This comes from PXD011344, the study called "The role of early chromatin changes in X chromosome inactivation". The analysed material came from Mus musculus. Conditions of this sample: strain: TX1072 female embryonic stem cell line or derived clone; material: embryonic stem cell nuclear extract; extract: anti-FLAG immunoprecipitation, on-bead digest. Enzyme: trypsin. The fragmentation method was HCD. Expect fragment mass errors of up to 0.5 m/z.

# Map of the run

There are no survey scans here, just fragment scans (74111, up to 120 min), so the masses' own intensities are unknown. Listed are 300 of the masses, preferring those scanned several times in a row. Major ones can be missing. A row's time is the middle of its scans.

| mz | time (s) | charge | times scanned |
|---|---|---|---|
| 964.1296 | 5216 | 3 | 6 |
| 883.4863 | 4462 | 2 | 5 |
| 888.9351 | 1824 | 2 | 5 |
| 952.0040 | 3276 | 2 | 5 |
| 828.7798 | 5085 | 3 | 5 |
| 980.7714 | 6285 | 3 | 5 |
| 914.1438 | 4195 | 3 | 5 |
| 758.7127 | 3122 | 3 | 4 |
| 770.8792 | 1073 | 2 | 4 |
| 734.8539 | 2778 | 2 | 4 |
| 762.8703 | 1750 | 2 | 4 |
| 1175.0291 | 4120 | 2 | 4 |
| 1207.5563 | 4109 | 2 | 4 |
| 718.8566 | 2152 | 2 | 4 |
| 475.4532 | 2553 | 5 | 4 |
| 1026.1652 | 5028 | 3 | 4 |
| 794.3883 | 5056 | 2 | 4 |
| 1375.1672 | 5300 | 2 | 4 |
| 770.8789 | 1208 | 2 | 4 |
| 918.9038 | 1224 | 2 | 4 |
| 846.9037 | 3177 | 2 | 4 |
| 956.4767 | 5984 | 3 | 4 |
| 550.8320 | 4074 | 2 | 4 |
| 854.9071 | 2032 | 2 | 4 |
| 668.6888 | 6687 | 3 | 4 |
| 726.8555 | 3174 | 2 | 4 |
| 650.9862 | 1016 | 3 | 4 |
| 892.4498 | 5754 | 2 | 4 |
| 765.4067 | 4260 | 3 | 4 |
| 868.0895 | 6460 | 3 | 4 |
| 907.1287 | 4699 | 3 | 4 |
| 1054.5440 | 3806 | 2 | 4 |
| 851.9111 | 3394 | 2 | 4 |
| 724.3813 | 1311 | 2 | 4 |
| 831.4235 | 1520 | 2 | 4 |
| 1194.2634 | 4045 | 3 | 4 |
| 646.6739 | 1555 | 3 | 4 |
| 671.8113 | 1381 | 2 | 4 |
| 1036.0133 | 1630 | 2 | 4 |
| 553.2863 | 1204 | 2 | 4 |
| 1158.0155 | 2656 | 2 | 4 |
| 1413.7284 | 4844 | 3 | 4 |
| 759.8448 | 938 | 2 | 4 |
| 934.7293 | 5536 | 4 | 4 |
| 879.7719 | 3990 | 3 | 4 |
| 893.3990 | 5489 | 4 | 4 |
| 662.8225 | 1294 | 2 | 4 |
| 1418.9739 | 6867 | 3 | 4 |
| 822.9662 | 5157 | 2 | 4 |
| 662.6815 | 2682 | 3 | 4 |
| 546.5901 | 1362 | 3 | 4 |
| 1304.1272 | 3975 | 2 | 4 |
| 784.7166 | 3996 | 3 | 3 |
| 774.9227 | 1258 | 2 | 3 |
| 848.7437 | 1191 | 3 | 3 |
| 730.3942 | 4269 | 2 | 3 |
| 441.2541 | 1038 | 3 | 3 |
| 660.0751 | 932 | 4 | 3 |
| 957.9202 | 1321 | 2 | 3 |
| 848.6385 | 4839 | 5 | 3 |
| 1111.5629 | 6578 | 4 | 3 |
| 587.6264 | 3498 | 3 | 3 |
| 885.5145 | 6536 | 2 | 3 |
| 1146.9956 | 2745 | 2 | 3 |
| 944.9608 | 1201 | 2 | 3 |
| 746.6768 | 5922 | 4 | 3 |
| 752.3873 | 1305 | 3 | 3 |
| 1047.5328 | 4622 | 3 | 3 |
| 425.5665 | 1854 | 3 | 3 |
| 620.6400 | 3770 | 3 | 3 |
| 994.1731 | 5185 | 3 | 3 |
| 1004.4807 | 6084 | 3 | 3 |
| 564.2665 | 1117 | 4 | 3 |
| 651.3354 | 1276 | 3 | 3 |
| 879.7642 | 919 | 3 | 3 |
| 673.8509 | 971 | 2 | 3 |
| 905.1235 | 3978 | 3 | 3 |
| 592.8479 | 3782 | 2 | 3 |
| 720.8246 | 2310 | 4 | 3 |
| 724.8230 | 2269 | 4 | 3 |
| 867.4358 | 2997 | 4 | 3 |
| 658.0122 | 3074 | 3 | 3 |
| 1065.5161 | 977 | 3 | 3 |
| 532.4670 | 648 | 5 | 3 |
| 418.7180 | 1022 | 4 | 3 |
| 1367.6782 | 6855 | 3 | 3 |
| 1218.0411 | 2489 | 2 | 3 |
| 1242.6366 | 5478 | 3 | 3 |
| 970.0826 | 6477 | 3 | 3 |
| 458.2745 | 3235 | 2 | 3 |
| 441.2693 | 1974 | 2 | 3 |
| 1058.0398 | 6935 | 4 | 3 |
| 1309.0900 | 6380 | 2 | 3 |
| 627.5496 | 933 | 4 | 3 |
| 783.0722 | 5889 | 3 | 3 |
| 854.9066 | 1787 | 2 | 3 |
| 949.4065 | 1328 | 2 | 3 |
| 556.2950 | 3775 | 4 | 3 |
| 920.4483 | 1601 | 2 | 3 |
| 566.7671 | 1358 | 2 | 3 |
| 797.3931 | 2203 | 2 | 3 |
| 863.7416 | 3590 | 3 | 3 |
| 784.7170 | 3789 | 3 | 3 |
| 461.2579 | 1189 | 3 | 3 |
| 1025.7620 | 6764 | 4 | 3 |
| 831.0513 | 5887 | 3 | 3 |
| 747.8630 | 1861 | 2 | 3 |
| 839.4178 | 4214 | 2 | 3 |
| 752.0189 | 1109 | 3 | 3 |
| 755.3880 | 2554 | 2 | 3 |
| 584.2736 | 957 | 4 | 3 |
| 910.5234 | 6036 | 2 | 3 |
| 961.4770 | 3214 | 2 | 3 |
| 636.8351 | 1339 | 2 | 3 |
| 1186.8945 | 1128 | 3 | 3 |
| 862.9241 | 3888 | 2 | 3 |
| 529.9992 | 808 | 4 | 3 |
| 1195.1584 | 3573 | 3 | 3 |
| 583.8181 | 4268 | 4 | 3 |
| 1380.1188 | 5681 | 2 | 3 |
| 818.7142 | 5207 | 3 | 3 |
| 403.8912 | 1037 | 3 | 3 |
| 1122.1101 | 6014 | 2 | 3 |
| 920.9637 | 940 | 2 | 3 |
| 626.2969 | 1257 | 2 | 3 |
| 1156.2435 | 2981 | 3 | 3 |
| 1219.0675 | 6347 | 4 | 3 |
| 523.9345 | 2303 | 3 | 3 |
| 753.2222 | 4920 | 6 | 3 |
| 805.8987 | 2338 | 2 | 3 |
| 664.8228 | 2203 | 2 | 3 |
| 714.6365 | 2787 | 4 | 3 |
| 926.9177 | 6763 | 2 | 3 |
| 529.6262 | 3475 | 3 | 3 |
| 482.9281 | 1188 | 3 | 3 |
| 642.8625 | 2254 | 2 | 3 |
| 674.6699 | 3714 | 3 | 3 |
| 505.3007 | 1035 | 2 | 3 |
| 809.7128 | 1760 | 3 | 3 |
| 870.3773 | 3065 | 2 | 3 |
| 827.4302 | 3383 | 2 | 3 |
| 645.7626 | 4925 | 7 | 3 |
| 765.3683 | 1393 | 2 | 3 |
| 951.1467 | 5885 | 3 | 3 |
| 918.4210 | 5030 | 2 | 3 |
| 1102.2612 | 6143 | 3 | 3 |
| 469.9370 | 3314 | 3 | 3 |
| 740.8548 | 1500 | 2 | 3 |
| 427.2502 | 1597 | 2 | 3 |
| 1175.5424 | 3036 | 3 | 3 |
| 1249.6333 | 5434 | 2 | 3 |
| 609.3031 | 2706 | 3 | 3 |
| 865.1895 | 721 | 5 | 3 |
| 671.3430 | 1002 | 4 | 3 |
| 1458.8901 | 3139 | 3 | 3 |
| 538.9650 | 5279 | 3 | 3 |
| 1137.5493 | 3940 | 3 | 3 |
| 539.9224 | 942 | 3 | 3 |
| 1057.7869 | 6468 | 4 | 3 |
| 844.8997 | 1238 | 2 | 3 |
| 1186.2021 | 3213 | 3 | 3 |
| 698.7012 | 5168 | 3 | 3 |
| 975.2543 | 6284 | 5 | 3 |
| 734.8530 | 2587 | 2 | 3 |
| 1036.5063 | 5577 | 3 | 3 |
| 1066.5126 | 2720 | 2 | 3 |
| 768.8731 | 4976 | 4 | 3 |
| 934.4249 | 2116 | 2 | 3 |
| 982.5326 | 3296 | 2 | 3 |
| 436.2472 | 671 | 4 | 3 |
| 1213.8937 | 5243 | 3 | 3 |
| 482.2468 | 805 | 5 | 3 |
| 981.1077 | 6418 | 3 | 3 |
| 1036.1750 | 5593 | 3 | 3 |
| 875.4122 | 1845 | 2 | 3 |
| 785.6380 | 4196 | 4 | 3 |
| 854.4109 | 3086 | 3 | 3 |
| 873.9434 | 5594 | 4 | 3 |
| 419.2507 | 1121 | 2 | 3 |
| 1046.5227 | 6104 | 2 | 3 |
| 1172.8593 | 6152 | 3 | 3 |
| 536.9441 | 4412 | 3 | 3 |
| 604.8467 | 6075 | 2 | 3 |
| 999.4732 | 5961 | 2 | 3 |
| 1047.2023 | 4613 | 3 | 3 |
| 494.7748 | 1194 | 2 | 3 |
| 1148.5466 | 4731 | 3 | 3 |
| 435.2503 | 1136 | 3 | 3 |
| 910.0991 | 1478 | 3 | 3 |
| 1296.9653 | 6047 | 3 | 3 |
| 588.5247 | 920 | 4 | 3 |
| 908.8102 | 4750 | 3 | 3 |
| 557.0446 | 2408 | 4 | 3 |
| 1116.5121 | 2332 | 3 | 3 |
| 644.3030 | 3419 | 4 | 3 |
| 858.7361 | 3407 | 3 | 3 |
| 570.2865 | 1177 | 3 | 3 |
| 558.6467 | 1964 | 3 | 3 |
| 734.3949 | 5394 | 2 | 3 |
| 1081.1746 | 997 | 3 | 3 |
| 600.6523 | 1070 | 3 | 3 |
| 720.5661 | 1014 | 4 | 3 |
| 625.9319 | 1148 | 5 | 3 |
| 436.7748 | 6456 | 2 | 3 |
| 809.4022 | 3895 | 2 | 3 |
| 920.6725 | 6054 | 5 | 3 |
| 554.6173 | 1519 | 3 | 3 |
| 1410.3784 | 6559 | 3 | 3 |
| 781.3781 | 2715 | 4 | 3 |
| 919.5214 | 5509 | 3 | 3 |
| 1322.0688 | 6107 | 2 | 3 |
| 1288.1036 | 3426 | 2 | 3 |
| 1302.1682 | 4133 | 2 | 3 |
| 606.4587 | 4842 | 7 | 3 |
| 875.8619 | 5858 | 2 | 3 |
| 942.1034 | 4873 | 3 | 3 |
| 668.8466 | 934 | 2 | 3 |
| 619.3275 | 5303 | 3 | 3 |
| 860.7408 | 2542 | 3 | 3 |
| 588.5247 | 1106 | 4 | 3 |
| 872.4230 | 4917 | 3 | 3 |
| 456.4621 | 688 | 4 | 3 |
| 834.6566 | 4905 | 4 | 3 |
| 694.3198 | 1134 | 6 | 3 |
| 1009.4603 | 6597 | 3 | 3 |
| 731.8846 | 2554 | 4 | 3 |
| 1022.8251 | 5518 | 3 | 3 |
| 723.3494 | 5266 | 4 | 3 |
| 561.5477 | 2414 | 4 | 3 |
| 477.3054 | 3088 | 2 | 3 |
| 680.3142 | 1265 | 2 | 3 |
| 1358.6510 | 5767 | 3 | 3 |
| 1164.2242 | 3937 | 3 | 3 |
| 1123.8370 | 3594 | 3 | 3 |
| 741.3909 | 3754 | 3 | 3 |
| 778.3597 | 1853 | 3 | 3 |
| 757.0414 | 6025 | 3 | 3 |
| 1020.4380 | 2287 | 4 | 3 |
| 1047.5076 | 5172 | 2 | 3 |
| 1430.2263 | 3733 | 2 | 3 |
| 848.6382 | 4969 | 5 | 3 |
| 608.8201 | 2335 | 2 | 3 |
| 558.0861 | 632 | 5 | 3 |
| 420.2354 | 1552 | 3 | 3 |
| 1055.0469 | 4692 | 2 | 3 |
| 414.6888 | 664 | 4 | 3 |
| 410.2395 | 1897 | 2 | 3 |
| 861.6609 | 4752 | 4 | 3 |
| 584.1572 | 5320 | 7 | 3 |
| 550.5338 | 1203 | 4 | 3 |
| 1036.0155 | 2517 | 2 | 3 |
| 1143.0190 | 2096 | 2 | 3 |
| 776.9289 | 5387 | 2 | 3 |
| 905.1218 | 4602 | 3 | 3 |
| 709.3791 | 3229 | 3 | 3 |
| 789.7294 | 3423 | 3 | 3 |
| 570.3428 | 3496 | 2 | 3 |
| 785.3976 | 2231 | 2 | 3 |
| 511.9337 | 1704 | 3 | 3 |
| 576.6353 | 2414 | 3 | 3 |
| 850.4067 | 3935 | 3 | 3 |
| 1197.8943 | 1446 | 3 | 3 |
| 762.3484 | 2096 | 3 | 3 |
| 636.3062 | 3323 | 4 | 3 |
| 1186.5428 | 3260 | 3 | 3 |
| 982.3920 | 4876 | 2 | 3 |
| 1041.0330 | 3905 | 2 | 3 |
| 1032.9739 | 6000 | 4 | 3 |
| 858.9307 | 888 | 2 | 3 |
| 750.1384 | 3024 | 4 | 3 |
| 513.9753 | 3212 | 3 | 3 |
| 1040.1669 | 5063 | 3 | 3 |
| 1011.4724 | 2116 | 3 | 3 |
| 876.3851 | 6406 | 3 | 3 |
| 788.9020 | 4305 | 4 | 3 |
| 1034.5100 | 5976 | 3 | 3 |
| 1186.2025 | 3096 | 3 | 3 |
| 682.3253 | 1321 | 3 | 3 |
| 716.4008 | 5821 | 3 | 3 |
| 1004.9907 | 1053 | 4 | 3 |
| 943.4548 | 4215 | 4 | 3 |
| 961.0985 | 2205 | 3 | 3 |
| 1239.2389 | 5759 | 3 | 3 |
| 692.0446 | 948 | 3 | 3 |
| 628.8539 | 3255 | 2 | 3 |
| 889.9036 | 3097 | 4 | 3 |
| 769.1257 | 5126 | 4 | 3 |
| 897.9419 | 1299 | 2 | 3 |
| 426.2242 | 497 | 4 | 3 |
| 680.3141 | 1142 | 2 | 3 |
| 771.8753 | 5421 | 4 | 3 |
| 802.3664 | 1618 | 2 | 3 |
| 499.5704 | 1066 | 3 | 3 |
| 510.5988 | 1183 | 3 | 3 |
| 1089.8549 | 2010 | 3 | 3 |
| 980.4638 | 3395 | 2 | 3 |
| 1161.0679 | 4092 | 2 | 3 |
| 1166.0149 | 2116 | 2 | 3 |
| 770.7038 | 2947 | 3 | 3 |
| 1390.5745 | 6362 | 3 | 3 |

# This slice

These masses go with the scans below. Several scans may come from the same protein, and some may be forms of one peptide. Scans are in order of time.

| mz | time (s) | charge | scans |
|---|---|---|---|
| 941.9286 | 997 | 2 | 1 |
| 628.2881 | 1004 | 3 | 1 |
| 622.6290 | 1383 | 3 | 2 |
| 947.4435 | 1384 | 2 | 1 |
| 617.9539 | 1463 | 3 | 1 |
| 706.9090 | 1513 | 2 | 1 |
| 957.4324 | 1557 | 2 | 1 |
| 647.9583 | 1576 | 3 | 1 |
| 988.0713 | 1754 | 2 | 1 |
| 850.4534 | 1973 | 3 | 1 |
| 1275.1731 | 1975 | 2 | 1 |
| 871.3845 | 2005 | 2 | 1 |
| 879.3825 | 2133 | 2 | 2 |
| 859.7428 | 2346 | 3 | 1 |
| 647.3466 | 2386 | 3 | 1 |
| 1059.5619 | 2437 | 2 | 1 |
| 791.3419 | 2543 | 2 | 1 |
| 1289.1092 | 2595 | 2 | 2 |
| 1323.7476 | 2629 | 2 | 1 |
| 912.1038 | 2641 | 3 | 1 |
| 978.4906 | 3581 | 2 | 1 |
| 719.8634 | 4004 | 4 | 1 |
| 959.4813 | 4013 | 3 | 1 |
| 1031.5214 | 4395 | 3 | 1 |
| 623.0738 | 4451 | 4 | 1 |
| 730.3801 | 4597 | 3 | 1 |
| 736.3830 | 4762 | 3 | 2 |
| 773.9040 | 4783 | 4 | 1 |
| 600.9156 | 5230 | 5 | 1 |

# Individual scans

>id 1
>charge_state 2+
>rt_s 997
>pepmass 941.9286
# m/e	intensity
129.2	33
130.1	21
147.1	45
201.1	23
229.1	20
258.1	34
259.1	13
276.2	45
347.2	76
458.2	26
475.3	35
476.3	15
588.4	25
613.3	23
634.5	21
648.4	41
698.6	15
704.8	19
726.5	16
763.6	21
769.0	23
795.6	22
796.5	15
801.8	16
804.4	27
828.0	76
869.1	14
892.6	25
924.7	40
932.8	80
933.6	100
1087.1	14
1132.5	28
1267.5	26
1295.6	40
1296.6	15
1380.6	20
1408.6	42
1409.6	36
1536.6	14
Ion assignments: 147.1 = y1; 276.2 = y2; 347.2 = y3; 475.3 = y4; 588.4 = y5; 634.5 = y10^2+; 763.6 = y12^2+; 828.0 = y13^2+; 892.6 = y14^2+; 229.1 = b2; 1132.5 = b9; 1295.6 = b10; 648.4 = b10^2+; 1408.6 = b11; 704.8 = b11^2+; 1536.6 = b12; 769.0 = b12^2+; 804.4 = b13^2+; 869.1 = b14^2+; 129.2 = y1-18; 258.1 = y2-18; 458.2 = y4-17; 201.1 = a2; 1380.6 = a11; 1267.5 = y10 or a10; 932.8 = precursor-18^2+; 476.3 = y4 M+1; 1296.6 = b10 M+1; 1409.6 = b11 M+1
Peptide matches:
#1 VEEEEERCQYLQAEK, 99%
From: Myosin-9 (Myh9, Q8VDD5)

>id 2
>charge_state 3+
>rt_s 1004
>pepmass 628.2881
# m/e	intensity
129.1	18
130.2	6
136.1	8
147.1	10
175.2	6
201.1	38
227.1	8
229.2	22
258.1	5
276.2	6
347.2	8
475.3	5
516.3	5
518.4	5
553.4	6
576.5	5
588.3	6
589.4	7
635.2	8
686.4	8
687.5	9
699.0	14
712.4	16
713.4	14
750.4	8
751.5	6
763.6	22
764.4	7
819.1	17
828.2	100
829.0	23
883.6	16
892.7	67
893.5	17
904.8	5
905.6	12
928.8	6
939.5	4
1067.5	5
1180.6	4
The same neutral mass as scan 1, in a different charge state and at about the same time. Shared peaks include that scan's b2, y1, y2, y3, y4, y12^2+, y13^2+ and y14^2+.
Ion assignments: 147.1 = y1; 276.2 = y2; 347.2 = y3; 475.3 = y4; 699.0 = y11^2+; 763.6 = y12^2+; 828.2 = y13^2+; 892.7 = y14^2+; 229.2 = b2; 129.1 = y1-18; 258.1 = y2-18; 819.1 = y13-18^2+; 883.6 = y14-18^2+; 201.1 = a2; 136.1 = imm(Y)
Peptide matches:
#1 VEEEEERCQYLQAEK, 99%
From: Myosin-9 (Myh9, Q8VDD5)

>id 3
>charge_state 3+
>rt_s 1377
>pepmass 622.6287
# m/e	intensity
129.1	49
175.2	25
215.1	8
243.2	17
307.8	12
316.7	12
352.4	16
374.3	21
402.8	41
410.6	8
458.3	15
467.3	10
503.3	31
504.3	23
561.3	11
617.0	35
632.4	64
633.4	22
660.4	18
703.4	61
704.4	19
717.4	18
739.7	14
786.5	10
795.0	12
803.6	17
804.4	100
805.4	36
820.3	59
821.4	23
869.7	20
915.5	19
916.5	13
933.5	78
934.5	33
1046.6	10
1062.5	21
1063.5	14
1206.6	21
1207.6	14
Ion assignments: 175.2 = y1; 374.3 = y3; 503.3 = y4; 632.4 = y5; 316.7 = y5^2+; 703.4 = y6; 352.4 = y6^2+; 804.4 = y7; 1046.6 = y9; 1206.6 = y11; 739.7 = y14^2+; 869.7 = y16^2+; 561.3 = b5; 660.4 = b6; 717.4 = b7; 820.3 = b8; 410.6 = b8^2+; 1062.5 = b10; 786.5 = y7-18; 795.0 = y15-18^2+; 243.2 = b2-17; 458.3 = b9-18^2+ or y8-18^2+; 467.3 = y8^2+ or b9^2+; 915.5 = b9-18 or y8-18; 933.5 = y8 or b9; 617.0 = precursor-18^3+; 633.4 = y5 M+1; 704.4 = y6 M+1; 805.4 = y7 M+1; 821.4 = b8 M+1; 1063.5 = b10 M+1; 1207.6 = y11 M+1
Peptide matches:
#1 KMEDGVGCLETAEEAKR, 99%
From: Myosin-9 (Myh9, Q8VDD5)

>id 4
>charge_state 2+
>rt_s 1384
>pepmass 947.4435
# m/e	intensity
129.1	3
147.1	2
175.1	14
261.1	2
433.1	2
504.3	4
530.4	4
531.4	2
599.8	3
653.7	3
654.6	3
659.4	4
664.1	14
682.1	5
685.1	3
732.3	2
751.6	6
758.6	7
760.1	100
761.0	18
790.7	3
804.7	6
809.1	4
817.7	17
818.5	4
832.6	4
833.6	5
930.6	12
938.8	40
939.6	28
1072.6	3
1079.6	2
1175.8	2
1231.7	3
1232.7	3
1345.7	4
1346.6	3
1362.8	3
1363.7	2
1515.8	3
Ion assignments: 175.1 = y1; 530.4 = y4; 659.4 = y5; 1362.8 = y12; 682.1 = y12^2+; 760.1 = y14^2+; 817.7 = y15^2+; 261.1 = b2; 433.1 = b4; 1072.6 = y9-17; 1345.7 = y12-17; 504.3 = a5; 664.1 = a7; 938.8 = precursor-18^2+; 1363.7 = y12 M+1
Peptide matches:
#1 MEDGVGCLETAEEAKRR, 99%
From: Myosin-9 (Myh9, Q8VDD5)

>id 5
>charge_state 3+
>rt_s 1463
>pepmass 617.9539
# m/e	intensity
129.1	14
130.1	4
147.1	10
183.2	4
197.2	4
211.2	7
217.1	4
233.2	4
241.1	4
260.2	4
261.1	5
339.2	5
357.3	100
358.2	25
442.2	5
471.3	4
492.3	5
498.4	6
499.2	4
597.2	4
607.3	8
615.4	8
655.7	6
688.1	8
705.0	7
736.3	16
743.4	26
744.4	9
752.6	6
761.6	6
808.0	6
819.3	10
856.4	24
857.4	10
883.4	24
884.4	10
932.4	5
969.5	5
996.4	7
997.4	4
Ion assignments: 147.1 = y1; 492.3 = y4; 607.3 = y5; 736.3 = y6; 883.4 = y7; 442.2 = y7^2+; 996.4 = y8; 615.4 = b5; 743.4 = b6; 856.4 = b7; 969.5 = b8; 129.1 = y1-18; 233.2 = y2-17; 744.4 = b6 M+1; 857.4 = b7 M+1; 884.4 = y7 M+1; 997.4 = y8 M+1
Peptide matches:
#1 KLEEDQIIM(ox)EDQNCK, 99%
From: Myosin-9 (Myh9, Q8VDD5)

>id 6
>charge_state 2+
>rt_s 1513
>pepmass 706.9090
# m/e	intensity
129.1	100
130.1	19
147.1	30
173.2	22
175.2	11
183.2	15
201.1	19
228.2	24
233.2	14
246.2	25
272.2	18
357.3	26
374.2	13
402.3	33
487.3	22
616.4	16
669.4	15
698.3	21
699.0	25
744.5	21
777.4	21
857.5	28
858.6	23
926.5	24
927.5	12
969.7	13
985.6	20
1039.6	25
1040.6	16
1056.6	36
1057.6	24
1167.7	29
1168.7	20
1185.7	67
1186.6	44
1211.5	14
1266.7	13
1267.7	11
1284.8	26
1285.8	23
Ion assignments: 147.1 = y1; 246.2 = y2; 374.2 = y3; 487.3 = y4; 616.4 = y5; 744.5 = y6; 857.5 = y7; 985.6 = y8; 1056.6 = y9; 1185.7 = y10; 1284.8 = y11; 228.2 = b2; 357.3 = b3; 669.4 = b6; 926.5 = b8; 1039.6 = b9; 1167.7 = b10; 1266.7 = b11; 129.1 = y1-18; 927.5 = b8 M+1; 1040.6 = b9 M+1; 1057.6 = y9 M+1; 1168.7 = b10 M+1; 1186.6 = y10 M+1; 1285.8 = y11 M+1
Peptide matches:
#1 KVEAQLQELQVK, 99%
From: Myosin-9 (Myh9, Q8VDD5)

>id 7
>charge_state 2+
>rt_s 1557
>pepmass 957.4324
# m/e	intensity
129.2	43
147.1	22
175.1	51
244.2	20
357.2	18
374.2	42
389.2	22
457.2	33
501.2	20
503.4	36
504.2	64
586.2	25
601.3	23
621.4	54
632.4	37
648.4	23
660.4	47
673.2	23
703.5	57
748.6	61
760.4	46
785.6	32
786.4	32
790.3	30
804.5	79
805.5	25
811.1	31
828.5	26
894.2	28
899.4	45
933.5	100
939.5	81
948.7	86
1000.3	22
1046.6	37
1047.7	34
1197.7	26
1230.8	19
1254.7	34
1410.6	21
Compared with scan 3, this peptide measures about 47.99 Da heavier. Shared peaks include that scan's b6, y1, y3, y4, y5, y6, y7 and y9. Shifted by that mass: scan 3's y11 to 1254.7.
Ion assignments: 175.1 = y1; 374.2 = y3; 503.4 = y4; 632.4 = y5; 703.5 = y6; 804.5 = y7; 933.5 = y8; 1046.6 = y9; 1197.7 = y10; 1254.7 = y11; 1410.6 = y13; 389.2 = b3; 504.2 = b4; 660.4 = b6; 357.2 = y3-17; 786.4 = y7-18; 948.7 = precursor-18^2+; 805.5 = y7 M+1
Peptide matches:
#1 KMEDGVGC(triox)LETAEEAKR, 90%
From: Myosin-9 (Myh9, Q8VDD5)

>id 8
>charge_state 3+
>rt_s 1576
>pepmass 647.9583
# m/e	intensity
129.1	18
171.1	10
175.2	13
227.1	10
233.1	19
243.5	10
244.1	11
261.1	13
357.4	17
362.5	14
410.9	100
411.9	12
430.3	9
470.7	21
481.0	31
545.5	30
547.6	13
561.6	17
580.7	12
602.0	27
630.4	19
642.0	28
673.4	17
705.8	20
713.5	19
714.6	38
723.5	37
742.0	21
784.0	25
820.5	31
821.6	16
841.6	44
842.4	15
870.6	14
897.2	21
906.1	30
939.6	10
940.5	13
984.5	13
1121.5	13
Against scan 4, this peptide measures about 47.98 Da heavier. Recurring here: scan 4's b2 and y1. Shifted by that mass, divided by the ion's charge: that scan's y12^2+ to 705.8, y14^2+ to 784.0, y15^2+ to 841.6.
Ion assignments: 175.2 = y1; 430.3 = y7^2+; 481.0 = y8^2+; 545.5 = y9^2+; 602.0 = y10^2+; 705.8 = y12^2+; 784.0 = y14^2+; 841.6 = y15^2+; 561.6 = y15^3+; 906.1 = y16^2+; 261.1 = b2; 842.4 = y7-17; 233.1 = a2
Peptide matches:
#1 MEDGVGC(triox)LETAEEAKRR, 85%
From: Myosin-9 (Myh9, Q8VDD5)

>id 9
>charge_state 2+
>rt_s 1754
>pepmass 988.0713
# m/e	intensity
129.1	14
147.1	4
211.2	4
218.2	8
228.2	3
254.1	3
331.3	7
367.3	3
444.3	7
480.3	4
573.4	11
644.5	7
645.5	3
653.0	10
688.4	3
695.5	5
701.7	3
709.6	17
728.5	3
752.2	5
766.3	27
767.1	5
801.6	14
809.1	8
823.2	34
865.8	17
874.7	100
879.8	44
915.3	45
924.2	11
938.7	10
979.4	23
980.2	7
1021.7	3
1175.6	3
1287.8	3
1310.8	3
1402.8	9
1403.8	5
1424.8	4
Ion assignments: 147.1 = y1; 218.2 = y2; 331.3 = y3; 444.3 = y4; 573.4 = y5; 688.4 = y6; 1310.8 = y11; 1424.8 = y12; 874.7 = y15^2+; 938.7 = y16^2+; 228.2 = b2; 1021.7 = b9; 1287.8 = b11; 644.5 = b11^2+; 1402.8 = b12; 823.2 = b14^2+; 879.8 = b15^2+; 915.3 = b16^2+; 129.1 = y1-18; 211.2 = b2-17; 979.4 = precursor-18^2+; 1403.8 = b12 M+1
Peptide matches:
#1 VKPLLNSIRHEDELLAK, 99%
From: Myosin-9 (Myh9, Q8VDD5)

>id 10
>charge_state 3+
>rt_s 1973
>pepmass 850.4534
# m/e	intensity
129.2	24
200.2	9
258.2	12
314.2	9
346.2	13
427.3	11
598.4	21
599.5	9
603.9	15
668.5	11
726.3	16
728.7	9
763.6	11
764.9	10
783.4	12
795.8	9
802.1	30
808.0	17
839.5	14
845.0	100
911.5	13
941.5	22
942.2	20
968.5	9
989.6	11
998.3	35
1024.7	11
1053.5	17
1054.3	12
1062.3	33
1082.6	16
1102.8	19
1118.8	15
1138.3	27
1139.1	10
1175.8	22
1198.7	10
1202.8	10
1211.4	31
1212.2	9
Ion assignments: 346.2 = y3; 726.3 = y6; 968.5 = y8; 1082.6 = y9; 598.4 = y10^2+; 763.6 = y13^2+; 941.5 = y16^2+; 998.3 = y17^2+; 1062.3 = y18^2+; 1118.8 = y19^2+; 1175.8 = y20^2+; 1211.4 = y21^2+; 808.0 = y21^3+; 200.2 = b2; 314.2 = b3; 427.3 = b4; 668.5 = b6; 783.4 = b7; 911.5 = b8; 1024.7 = b9; 1102.8 = b19^2+; 1138.3 = b20^2+; 258.2 = y2-17
Peptide matches:
#1 KANLQIDQINTDLNLERSHAQK, 99%
From: Myosin-9 (Myh9, Q8VDD5)

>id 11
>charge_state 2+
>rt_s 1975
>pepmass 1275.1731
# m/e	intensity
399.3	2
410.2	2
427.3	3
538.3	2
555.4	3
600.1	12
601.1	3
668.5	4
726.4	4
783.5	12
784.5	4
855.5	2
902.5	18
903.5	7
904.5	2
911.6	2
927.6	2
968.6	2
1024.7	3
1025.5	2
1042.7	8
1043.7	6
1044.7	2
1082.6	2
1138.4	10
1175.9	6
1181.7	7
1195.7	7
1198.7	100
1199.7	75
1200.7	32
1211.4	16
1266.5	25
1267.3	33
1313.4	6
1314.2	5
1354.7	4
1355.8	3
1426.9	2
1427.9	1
Same neutral mass as scan 10, at another charge and at about the same time. The peaks in common include scan 10's b7, b8, b9, y6, y8, y9, y20^2+ and y21^2+.
Ion assignments: 726.4 = y6; 855.5 = y7; 968.6 = y8; 1082.6 = y9; 1195.7 = y10; 1175.9 = y20^2+; 1211.4 = y21^2+; 427.3 = b4; 555.4 = b5; 668.5 = b6; 783.5 = b7; 911.6 = b8; 1024.7 = b9; 1354.7 = b12; 410.2 = b4-17; 538.3 = b5-17; 399.3 = a4; 1266.5 = precursor-18^2+; 784.5 = b7 M+1; 1025.5 = b9 M+1; 1355.8 = b12 M+1
Peptide matches:
#1 KANLQIDQINTDLNLERSHAQK, 99%
From: Myosin-9 (Myh9, Q8VDD5)

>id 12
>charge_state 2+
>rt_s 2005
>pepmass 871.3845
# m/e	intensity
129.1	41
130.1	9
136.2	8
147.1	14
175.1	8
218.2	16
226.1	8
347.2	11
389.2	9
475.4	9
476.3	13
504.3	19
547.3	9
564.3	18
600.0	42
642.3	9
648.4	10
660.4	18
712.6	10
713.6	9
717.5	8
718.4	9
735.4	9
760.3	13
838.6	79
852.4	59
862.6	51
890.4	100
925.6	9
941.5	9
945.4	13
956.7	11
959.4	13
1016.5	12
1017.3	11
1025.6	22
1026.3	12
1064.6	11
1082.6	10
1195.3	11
Relative to scan 3, this peptide measures about 124.11 Da lighter. Recurring here: scan 3's b6 and b7. Moved by the same mass: scan 3's y11 to 1082.6 (y10 here).
Ion assignments: 147.1 = y1; 218.2 = y2; 347.2 = y3; 476.3 = y4; 547.3 = y5; 648.4 = y6; 890.4 = y8; 1025.6 = y9; 1082.6 = y10; 389.2 = b3; 504.3 = b4; 660.4 = b6; 717.5 = b7; 852.4 = b8; 129.1 = y1-18; 760.3 = y7-17; 642.3 = b6-18; 862.6 = precursor-18^2+
Peptide matches:
#1 KMEDGVGC(diox)LETAEEAK, 90%
From: Myosin-9 (Myh9, Q8VDD5)

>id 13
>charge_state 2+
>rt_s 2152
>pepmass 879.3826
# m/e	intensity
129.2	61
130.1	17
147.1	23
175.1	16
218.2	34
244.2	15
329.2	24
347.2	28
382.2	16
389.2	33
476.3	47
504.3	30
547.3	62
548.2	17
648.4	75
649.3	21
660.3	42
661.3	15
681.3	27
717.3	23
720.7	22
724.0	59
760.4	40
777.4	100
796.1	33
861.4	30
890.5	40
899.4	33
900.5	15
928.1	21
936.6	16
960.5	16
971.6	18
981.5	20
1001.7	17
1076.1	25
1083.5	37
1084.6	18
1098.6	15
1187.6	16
Relative to scan 7, the neutral mass is about 156.10 Da lighter. Shared peaks include scan 7's b3, b4 and b6. Shifted by that mass: that scan's y3 to 218.2 (y2 here), y4 to 347.2 (y3 here), y5 to 476.3 (y4 here), y6 to 547.3 (y5 here), y7 to 648.4 (y6 here).
Ion assignments: 147.1 = y1; 218.2 = y2; 347.2 = y3; 476.3 = y4; 547.3 = y5; 648.4 = y6; 777.4 = y7; 890.5 = y8; 1098.6 = y10; 389.2 = b3; 504.3 = b4; 660.3 = b6; 717.3 = b7; 981.5 = b9; 129.2 = y1-18; 329.2 = y3-18; 760.4 = y7-17; 548.2 = y5 M+1; 649.3 = y6 M+1; 661.3 = b6 M+1
Peptide matches:
#1 KMEDGVGC(triox)LETAEEAK, 90%
From: Myosin-9 (Myh9, Q8VDD5)

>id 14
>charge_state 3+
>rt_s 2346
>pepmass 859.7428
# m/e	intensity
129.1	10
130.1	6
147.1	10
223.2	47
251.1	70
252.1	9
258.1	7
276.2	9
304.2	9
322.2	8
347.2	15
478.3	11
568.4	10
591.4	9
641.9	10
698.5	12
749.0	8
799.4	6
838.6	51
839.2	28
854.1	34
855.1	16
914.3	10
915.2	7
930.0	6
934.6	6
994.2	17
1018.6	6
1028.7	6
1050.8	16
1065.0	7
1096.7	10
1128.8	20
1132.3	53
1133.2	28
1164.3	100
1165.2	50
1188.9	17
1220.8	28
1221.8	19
Ion assignments: 147.1 = y1; 276.2 = y2; 347.2 = y3; 478.3 = y4; 591.4 = y5; 934.6 = y8; 1028.7 = y17^2+; 1128.8 = y19^2+; 1164.3 = y20^2+; 1220.8 = y21^2+; 251.1 = b2; 322.2 = b3; 568.4 = b10^2+; 698.5 = b12^2+; 749.0 = b13^2+; 930.0 = b16^2+; 994.2 = b17^2+; 1050.8 = b18^2+; 129.1 = y1-18; 258.1 = y2-18; 304.2 = b3-18; 223.2 = a2; 854.1 = precursor-18^3+
Peptide matches:
#1 HLAAENRLTEMETM(ox)QSQLMAEK, 75%
#2 HLAAENRLTEM(ox)ETMQSQLMAEK, 25%
Same sequence; the site is what is uncertain.
From: Myosin-9 (Myh9, Q8VDD5)

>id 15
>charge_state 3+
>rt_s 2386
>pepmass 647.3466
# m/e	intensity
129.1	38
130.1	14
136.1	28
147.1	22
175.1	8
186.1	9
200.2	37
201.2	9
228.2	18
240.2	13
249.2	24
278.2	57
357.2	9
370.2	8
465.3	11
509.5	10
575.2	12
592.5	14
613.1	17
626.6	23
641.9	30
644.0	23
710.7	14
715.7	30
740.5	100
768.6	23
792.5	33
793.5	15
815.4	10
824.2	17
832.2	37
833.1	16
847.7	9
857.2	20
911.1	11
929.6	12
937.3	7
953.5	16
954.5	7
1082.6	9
Ion assignments: 147.1 = y1; 278.2 = y2; 929.6 = y8; 465.3 = y8^2+; 857.2 = y15^2+; 228.2 = b2; 357.2 = b3; 832.2 = b15^2+; 129.1 = y1-18; 200.2 = a2; 792.5 = y7 or y14^2+
Peptide matches:
#1 NLEKQIATLHAQVTDMK, 90%
From: Myosin-9 (Myh9, Q8VDD5)

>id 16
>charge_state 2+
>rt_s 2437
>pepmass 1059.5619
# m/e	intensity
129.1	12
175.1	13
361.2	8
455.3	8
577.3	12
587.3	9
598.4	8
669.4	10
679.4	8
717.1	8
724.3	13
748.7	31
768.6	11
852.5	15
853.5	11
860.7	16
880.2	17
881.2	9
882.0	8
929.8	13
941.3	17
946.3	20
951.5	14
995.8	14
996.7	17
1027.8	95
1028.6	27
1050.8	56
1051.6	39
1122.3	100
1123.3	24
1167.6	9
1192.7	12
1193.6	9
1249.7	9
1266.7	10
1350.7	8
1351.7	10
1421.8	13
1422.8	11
Compared with scan 6, this peptide measures about 705.31 Da heavier. Shared peaks include that scan's b6, b10 and b11. Moved by the same mass: scan 6's y1 to 852.5 (y7 here), y2 to 951.5 (y8 here), y4 to 1192.7 (y10 here).
Ion assignments: 175.1 = y1; 361.2 = y3; 577.3 = y5; 724.3 = y6; 852.5 = y7; 951.5 = y8; 1192.7 = y10; 946.3 = y16^2+; 995.8 = y17^2+; 669.4 = b6; 1167.6 = b10; 1266.7 = b11; 1249.7 = b11-17; 1050.8 = precursor-18^2+; 853.5 = y7 M+1; 1193.6 = y10 M+1
Peptide matches:
#1 KVEAQLQELQVKFSEGER, 99%
From: Myosin-9 (Myh9, Q8VDD5)

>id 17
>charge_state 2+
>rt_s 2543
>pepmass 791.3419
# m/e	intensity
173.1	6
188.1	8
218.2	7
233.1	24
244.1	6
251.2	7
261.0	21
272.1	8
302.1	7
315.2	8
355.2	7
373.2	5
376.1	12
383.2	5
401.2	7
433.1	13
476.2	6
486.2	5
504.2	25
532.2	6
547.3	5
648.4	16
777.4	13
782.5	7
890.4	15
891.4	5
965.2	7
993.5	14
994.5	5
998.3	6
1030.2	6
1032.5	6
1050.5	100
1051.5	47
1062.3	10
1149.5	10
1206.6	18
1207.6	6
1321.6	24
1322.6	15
Against scan 4, this peptide measures about 312.20 Da lighter. Recurring here: that scan's b2 and b4. Shifted by that mass: that scan's y4 to 218.2 (y2 here), y12 to 1050.5 (y10 here).
Ion assignments: 218.2 = y2; 476.2 = y4; 547.3 = y5; 648.4 = y6; 777.4 = y7; 890.4 = y8; 993.5 = y9; 1050.5 = y10; 1149.5 = y11; 1206.6 = y12; 1321.6 = y13; 261.0 = b2; 376.1 = b3; 433.1 = b4; 532.2 = b5; 1032.5 = y10-18; 244.1 = b2-17; 233.1 = a2; 504.2 = a5; 782.5 = precursor-18^2+; 891.4 = y8 M+1; 994.5 = y9 M+1; 1051.5 = y10 M+1; 1322.6 = y13 M+1
Peptide matches:
#1 MEDGVGCLETAEEAK, 99%
From: Myosin-9 (Myh9, Q8VDD5)

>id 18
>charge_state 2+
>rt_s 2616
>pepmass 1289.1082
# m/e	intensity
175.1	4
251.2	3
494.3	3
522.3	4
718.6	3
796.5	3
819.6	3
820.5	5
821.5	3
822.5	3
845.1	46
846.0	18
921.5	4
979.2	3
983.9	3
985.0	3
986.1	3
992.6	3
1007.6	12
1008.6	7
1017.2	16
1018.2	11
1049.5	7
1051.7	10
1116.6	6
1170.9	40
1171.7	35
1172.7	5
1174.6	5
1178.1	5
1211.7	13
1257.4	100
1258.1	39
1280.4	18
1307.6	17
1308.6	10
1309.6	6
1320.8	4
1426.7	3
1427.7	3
Ion assignments: 175.1 = y1; 921.5 = y7; 822.5 = y14^2+; 522.3 = b5-18; 1280.4 = precursor-18^2+
Peptide matches:
#1 QEPQGQEHQGGETHLAENRLYR, 50%
#2 HLAAENRLTEMETMQSQLM(ox)AEK, 10%
Another sequence also explains some of the peaks.

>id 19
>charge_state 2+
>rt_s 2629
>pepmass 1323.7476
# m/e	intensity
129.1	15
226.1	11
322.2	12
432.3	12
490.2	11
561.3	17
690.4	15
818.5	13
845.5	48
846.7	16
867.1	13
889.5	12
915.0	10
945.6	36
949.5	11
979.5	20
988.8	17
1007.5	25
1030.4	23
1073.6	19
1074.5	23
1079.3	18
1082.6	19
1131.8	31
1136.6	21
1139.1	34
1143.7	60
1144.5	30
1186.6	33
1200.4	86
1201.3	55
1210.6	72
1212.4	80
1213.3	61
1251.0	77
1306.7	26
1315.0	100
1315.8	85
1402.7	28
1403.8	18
Compared with scan 9, this peptide measures about 671.35 Da heavier. Shared peaks include scan 9's b12 and b16^2+. Shifted by that mass, divided by the ion's charge: scan 9's y1 to 818.5 (y7 here), y2 to 889.5 (y8 here), y15^2+ to 1210.6 (y21^2+ here).
Ion assignments: 490.2 = y4; 561.3 = y5; 690.4 = y6; 818.5 = y7; 889.5 = y8; 1210.6 = y21^2+; 1402.7 = b12; 915.0 = b16^2+; 1079.3 = b19^2+; 1143.7 = b20^2+; 1200.4 = b21^2+; 1251.0 = b22^2+; 129.1 = y1-18; 1315.0 = precursor-18^2+; 1403.8 = b12 M+1
Peptide matches:
#1 VKPLLNSIRHEDELLAKEAELTK, 90%
From: Myosin-9 (Myh9, Q8VDD5)

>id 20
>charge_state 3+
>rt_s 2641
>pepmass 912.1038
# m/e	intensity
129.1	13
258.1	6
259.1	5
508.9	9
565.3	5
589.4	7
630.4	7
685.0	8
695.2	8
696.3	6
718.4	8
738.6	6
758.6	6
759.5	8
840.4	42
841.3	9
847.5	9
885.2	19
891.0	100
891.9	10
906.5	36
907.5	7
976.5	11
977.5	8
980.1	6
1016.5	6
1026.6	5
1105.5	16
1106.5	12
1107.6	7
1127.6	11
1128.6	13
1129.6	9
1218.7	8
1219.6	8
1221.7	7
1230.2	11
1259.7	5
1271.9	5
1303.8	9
Ion assignments: 589.4 = y5; 718.4 = y6; 847.5 = y7; 976.5 = y8; 1105.5 = y9; 1218.7 = y10; 738.6 = y12^2+; 759.5 = b6; 1016.5 = b8; 508.9 = b8^2+; 565.3 = b9^2+; 758.6 = b12^2+; 129.1 = y1-18 or y2-18^2+; 977.5 = y8 M+1; 1106.5 = y9 M+1
Peptide matches:
#1 KM(ox)QQNIQELEEQLEEEESARQK with an M+1 precursor, 85%
From: Myosin-9 (Myh9, Q8VDD5)

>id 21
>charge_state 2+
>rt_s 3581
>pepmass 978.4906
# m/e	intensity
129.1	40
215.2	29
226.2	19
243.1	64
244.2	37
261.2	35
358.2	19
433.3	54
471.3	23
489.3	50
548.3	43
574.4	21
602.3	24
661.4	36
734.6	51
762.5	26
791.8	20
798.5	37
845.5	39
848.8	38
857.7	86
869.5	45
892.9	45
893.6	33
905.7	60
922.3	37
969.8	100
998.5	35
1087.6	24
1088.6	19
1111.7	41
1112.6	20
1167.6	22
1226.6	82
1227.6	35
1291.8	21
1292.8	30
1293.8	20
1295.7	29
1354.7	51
Ion assignments: 261.2 = y2; 433.3 = y4; 548.3 = y5; 661.4 = y6; 798.5 = y7; 869.5 = y8; 998.5 = y9; 1111.7 = y10; 1226.6 = y11; 1354.7 = y12; 734.6 = y13^2+; 791.8 = y14^2+; 857.7 = y15^2+; 922.3 = y16^2+; 243.1 = b2; 489.3 = b4; 602.3 = b5; 845.5 = b7; 1087.6 = b9; 1295.7 = b11; 762.5 = b13^2+; 905.7 = b16^2+; 129.1 = y1-18; 226.2 = b2-17; 471.3 = b4-18; 215.2 = a2; 574.4 = a5; 969.8 = precursor-18^2+; 1088.6 = b9 M+1; 1112.6 = y10 M+1; 1227.6 = y11 M+1
Peptide matches:
#1 LEMDLKDLEAHIDTANK, 99%
From: Myosin-9 (Myh9, Q8VDD5)

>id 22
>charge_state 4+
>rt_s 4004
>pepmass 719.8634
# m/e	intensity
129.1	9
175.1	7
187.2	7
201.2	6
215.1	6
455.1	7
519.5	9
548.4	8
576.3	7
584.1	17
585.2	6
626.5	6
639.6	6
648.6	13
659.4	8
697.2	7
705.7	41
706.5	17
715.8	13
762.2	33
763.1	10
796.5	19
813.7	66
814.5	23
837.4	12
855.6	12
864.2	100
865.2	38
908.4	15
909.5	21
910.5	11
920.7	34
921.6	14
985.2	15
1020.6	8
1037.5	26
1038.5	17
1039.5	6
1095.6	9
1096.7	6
Ion assignments: 175.1 = y1; 659.4 = y5; 796.5 = y6; 909.5 = y7; 1095.6 = y9; 548.4 = y9^2+; 584.1 = y10^2+; 648.6 = y11^2+; 705.7 = y12^2+; 762.2 = y13^2+; 813.7 = y14^2+; 864.2 = y15^2+; 920.7 = y16^2+; 985.2 = y17^2+; 1020.6 = y18^2+; 837.4 = b7; 908.4 = b8; 1037.5 = b9; 519.5 = b9^2+; 626.5 = b11^2+; 910.5 = y7 M+1; 1038.5 = b9 M+1; 1096.7 = y9 M+1
Peptide matches:
#1 FSKVEDMAELTCLNEASVLHNLKER, 99%
From: Myosin-9 (Myh9, Q8VDD5)

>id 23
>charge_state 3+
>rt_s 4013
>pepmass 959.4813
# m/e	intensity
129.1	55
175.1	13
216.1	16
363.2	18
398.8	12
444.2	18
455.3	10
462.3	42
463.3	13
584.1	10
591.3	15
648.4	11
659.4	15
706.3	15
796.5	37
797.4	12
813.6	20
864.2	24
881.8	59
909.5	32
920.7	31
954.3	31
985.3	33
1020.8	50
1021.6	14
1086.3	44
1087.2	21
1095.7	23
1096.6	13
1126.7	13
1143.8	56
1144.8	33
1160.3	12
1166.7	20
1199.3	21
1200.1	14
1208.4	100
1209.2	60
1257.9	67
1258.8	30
Same neutral mass as scan 22, at another charge and at about the same time. The peaks in common include that scan's y9, y10^2+, y11^2+, y14^2+, y15^2+, y16^2+, y17^2+ and y18^2+.
Ion assignments: 175.1 = y1; 659.4 = y5; 796.5 = y6; 398.8 = y6^2+; 909.5 = y7; 1095.7 = y9; 584.1 = y10^2+; 648.4 = y11^2+; 813.6 = y14^2+; 864.2 = y15^2+; 920.7 = y16^2+; 985.3 = y17^2+; 1020.8 = y18^2+; 1086.3 = y19^2+; 1143.8 = y20^2+; 1208.4 = y21^2+; 1257.9 = y22^2+; 881.8 = y23^3+; 363.2 = b3; 462.3 = b4; 591.3 = b5; 706.3 = b6; 1199.3 = y21-18^2+; 444.2 = b4-18; 1166.7 = y10 or b21^2+; 463.3 = b4 M+1; 797.4 = y6 M+1; 1096.6 = y9 M+1
Peptide matches:
#1 FSKVEDMAELTCLNEASVLHNLKER, 99%
From: Myosin-9 (Myh9, Q8VDD5)

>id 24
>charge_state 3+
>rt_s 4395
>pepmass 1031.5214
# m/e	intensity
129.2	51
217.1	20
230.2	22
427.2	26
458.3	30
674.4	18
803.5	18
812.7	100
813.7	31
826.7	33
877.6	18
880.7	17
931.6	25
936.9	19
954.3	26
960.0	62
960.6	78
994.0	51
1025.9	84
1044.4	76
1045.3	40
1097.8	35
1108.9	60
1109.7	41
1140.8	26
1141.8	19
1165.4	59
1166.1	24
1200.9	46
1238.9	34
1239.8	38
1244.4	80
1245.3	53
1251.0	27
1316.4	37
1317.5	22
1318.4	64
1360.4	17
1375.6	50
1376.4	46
Ion assignments: 674.4 = y5; 803.5 = y6; 880.7 = y14^2+; 936.9 = y15^2+; 1044.4 = y17^2+; 1108.9 = y18^2+; 1165.4 = y19^2+; 1200.9 = y20^2+; 1244.4 = y21^2+; 1318.4 = y22^2+; 1375.6 = y23^2+; 994.0 = y25^3+; 458.3 = b4; 129.2 = y1-18; 954.3 = y24-18^3+
Peptide matches:
#1 LTKDFSALESQLQDTQELLQ(deam)EENRQK, 25%
#2 LTKDFSALESQLQDTQ(deam)ELLQEENRQK, 25%
#3 LTKDFSALESQLQ(deam)DTQELLQEENRQK, 20%
#4 LTKDFSALESQ(deam)LQDTQELLQEENRQK, 5%
Same sequence; the site is what is uncertain.
From: Myosin-9 (Myh9, Q8VDD5), if the peptide is right

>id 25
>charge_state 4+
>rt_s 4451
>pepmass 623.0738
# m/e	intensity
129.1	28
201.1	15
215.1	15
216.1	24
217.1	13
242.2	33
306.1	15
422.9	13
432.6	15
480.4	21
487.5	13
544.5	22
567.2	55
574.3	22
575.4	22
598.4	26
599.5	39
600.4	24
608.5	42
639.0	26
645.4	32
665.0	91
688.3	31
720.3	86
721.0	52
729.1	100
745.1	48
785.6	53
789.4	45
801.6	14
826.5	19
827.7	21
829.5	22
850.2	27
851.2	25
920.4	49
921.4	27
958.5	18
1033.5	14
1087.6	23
Ion assignments: 574.3 = y5; 645.4 = y6; 829.5 = y8; 958.5 = y9; 1087.6 = y10; 544.5 = y10^2+; 608.5 = y11^2+; 665.0 = y12^2+; 729.1 = y13^2+; 785.6 = y14^2+; 242.2 = b2; 789.4 = b7; 920.4 = b8; 1033.5 = b9; 129.1 = y1-18; 201.1 = y2-17; 921.4 = b8 M+1
Peptide matches:
#1 LKSMEAEMIQLQEELAAAERAK, 99%
From: Myosin-9 (Myh9, Q8VDD5)

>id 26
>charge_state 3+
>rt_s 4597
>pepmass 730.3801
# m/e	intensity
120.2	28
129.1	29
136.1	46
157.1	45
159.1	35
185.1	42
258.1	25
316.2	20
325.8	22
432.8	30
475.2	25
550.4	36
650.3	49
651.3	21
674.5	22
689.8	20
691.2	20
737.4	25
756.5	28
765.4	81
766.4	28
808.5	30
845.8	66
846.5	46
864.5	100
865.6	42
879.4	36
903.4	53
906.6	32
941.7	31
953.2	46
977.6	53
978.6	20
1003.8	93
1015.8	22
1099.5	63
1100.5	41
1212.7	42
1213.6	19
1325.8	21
Ion assignments: no ion series assigned
Peptide matches: not identified

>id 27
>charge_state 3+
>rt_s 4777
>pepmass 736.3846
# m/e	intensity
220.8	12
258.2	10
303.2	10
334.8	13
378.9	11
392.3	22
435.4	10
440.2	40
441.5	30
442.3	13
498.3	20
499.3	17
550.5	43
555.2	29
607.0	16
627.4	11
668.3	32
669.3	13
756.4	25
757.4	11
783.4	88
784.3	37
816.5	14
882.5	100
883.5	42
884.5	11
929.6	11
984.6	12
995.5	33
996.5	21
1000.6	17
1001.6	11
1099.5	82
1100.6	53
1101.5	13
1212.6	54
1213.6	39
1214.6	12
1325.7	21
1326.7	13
Ion assignments: 303.2 = y2; 440.2 = y3; 220.8 = y3^2+; 555.2 = y4; 668.3 = y5; 334.8 = y5^2+; 783.4 = y6; 392.3 = y6^2+; 882.5 = y7; 995.5 = y8; 498.3 = y8^2+; 258.2 = b2; 627.4 = b5; 756.4 = b6; 378.9 = b6^2+; 435.4 = b7^2+; 984.6 = b8; 1099.5 = b9; 550.5 = b9^2+; 1212.6 = b10; 607.0 = b10^2+; 1325.7 = b11; 669.3 = y5 M+1; 757.4 = b6 M+1; 784.3 = y6 M+1; 883.5 = y7 M+1; 996.5 = y8 M+1; 1100.6 = b9 M+1; 1213.6 = b10 M+1; 1326.7 = b11 M+1
Peptide matches:
#1 TRLQQELDDLLVDLDHQR, 99%
From: Myosin-9 (Myh9, Q8VDD5)

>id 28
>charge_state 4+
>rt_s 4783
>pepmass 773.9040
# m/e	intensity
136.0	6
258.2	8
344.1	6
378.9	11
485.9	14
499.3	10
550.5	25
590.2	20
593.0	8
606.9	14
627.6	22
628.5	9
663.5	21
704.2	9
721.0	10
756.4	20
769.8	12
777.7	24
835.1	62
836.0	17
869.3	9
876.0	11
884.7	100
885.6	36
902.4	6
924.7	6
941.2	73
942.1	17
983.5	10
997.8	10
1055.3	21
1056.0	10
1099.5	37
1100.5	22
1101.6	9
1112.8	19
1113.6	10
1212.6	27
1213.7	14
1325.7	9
Compared with scan 27, this peptide measures about 885.45 Da heavier. Recurring here: that scan's b6, b6^2+, b9, b9^2+, b10 and b10^2+. Moved by the same mass, divided by the ion's charge: that scan's y5^2+ to 777.7 (y13^2+ here), y6^2+ to 835.1 (y14^2+ here), y8^2+ to 941.2 (y16^2+ here).
Ion assignments: 590.2 = y5; 721.0 = y12^2+; 777.7 = y13^2+; 835.1 = y14^2+; 941.2 = y16^2+; 997.8 = y17^2+; 1055.3 = y18^2+; 1112.8 = y19^2+; 499.3 = b4; 756.4 = b6; 378.9 = b6^2+; 1099.5 = b9; 550.5 = b9^2+; 1212.6 = b10; 606.9 = b10^2+; 663.5 = b11^2+ or y11^2+; 884.7 = y15^2+ or b15^2+; 1325.7 = y11 or b11; 769.8 = precursor-18^4+; 1100.5 = b9 M+1; 1213.7 = b10 M+1
Peptide matches:
#1 TRLQQELDDLLVDLDHQRQSVSNLEK, 99%
From: Myosin-9 (Myh9, Q8VDD5)

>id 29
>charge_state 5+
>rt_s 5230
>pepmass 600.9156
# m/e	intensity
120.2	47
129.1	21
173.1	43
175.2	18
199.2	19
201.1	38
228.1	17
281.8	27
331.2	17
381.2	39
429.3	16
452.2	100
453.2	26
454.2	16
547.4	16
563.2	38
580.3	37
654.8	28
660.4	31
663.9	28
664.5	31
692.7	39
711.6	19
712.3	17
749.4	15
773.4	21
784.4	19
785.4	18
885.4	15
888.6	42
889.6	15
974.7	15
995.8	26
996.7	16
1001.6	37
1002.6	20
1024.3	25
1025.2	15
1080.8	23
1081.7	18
Ion assignments: 175.2 = y1; 381.2 = y3; 452.2 = y4; 580.3 = y5; 784.4 = y7; 129.1 = b2; 228.1 = b3; 888.6 = b16^2+; 995.8 = b18^2+; 563.2 = y5-17; 120.2 = imm(F); 453.2 = y4 M+1
Peptide matches:
#1 AGVLAHLEEERDLKITDVIIGFQACCR with an M+1 precursor, 90%
From: Myosin-9 (Myh9, Q8VDD5)

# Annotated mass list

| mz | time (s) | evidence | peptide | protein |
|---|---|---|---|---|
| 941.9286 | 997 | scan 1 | VEEEEERCQYLQAEK | Myh9 |
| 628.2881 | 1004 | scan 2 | VEEEEERCQYLQAEK | Myh9 |
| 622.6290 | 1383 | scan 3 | KMEDGVGCLETAEEAKR | Myh9 |
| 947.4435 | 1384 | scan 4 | MEDGVGCLETAEEAKRR | Myh9 |
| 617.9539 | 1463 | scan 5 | KLEEDQIIM(ox)EDQNCK | Myh9 |
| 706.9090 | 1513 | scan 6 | KVEAQLQELQVK | Myh9 |
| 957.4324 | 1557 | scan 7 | KMEDGVGC(triox)LETAEEAKR | Myh9 |
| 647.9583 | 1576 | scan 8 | MEDGVGC(triox)LETAEEAKRR | Myh9 |
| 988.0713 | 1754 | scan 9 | VKPLLNSIRHEDELLAK | Myh9 |
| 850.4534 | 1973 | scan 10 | KANLQIDQINTDLNLERSHAQK | Myh9 |
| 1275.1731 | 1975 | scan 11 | KANLQIDQINTDLNLERSHAQK | Myh9 |
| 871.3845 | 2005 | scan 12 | KMEDGVGC(diox)LETAEEAK | Myh9 |
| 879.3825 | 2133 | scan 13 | KMEDGVGC(triox)LETAEEAK | Myh9 |
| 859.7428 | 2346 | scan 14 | HLAAENRLTEMETM(ox)QSQLMAEK (site uncertain) | Myh9 |
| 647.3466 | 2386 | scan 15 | NLEKQIATLHAQVTDMK | Myh9 |
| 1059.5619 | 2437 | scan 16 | KVEAQLQELQVKFSEGER | Myh9 |
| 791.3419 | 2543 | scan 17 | MEDGVGCLETAEEAK | Myh9 |
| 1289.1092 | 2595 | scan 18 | QEPQGQEHQGGETHLAENRLYR (uncertain) | - |
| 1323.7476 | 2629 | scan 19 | VKPLLNSIRHEDELLAKEAELTK | Myh9 |
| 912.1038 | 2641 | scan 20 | KM(ox)QQNIQELEEQLEEEESARQK with an M+1 precursor | Myh9 |
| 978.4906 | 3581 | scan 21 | LEMDLKDLEAHIDTANK | Myh9 |
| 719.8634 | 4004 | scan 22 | FSKVEDMAELTCLNEASVLHNLKER | Myh9 |
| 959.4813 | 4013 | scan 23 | FSKVEDMAELTCLNEASVLHNLKER | Myh9 |
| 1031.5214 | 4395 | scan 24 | LTKDFSALESQLQDTQELLQ(deam)EENRQK (only a guess) | Myh9, if the peptide is right |
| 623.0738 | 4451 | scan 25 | LKSMEAEMIQLQEELAAAERAK | Myh9 |
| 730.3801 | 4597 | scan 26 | unknown | - |
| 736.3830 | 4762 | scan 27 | TRLQQELDDLLVDLDHQR | Myh9 |
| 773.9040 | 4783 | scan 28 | TRLQQELDDLLVDLDHQRQSVSNLEK | Myh9 |
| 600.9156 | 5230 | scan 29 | AGVLAHLEEERDLKITDVIIGFQACCR with an M+1 precursor | Myh9 |

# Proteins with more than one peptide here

- Scans 1, 2, 3, 4, 5, 6, 7, 8, 9, 10, 11, 12, 13, 14, 15, 16, 17, 19, 20, 21, 22, 23, 25, 27, 28 and 29: 20 peptides of Myosin-9 (Myh9, Q8VDD5). These scans cover residues 80-104, 765-791, 834-856, 861-882, 924-938, 940-961, 975-989, 1249-1266, 1354-1370, 1372-1389, 1416-1441, 1615-1631, 1675-1696 and 1754-1775 of its 1960 residues. Scan 24 may belong here too.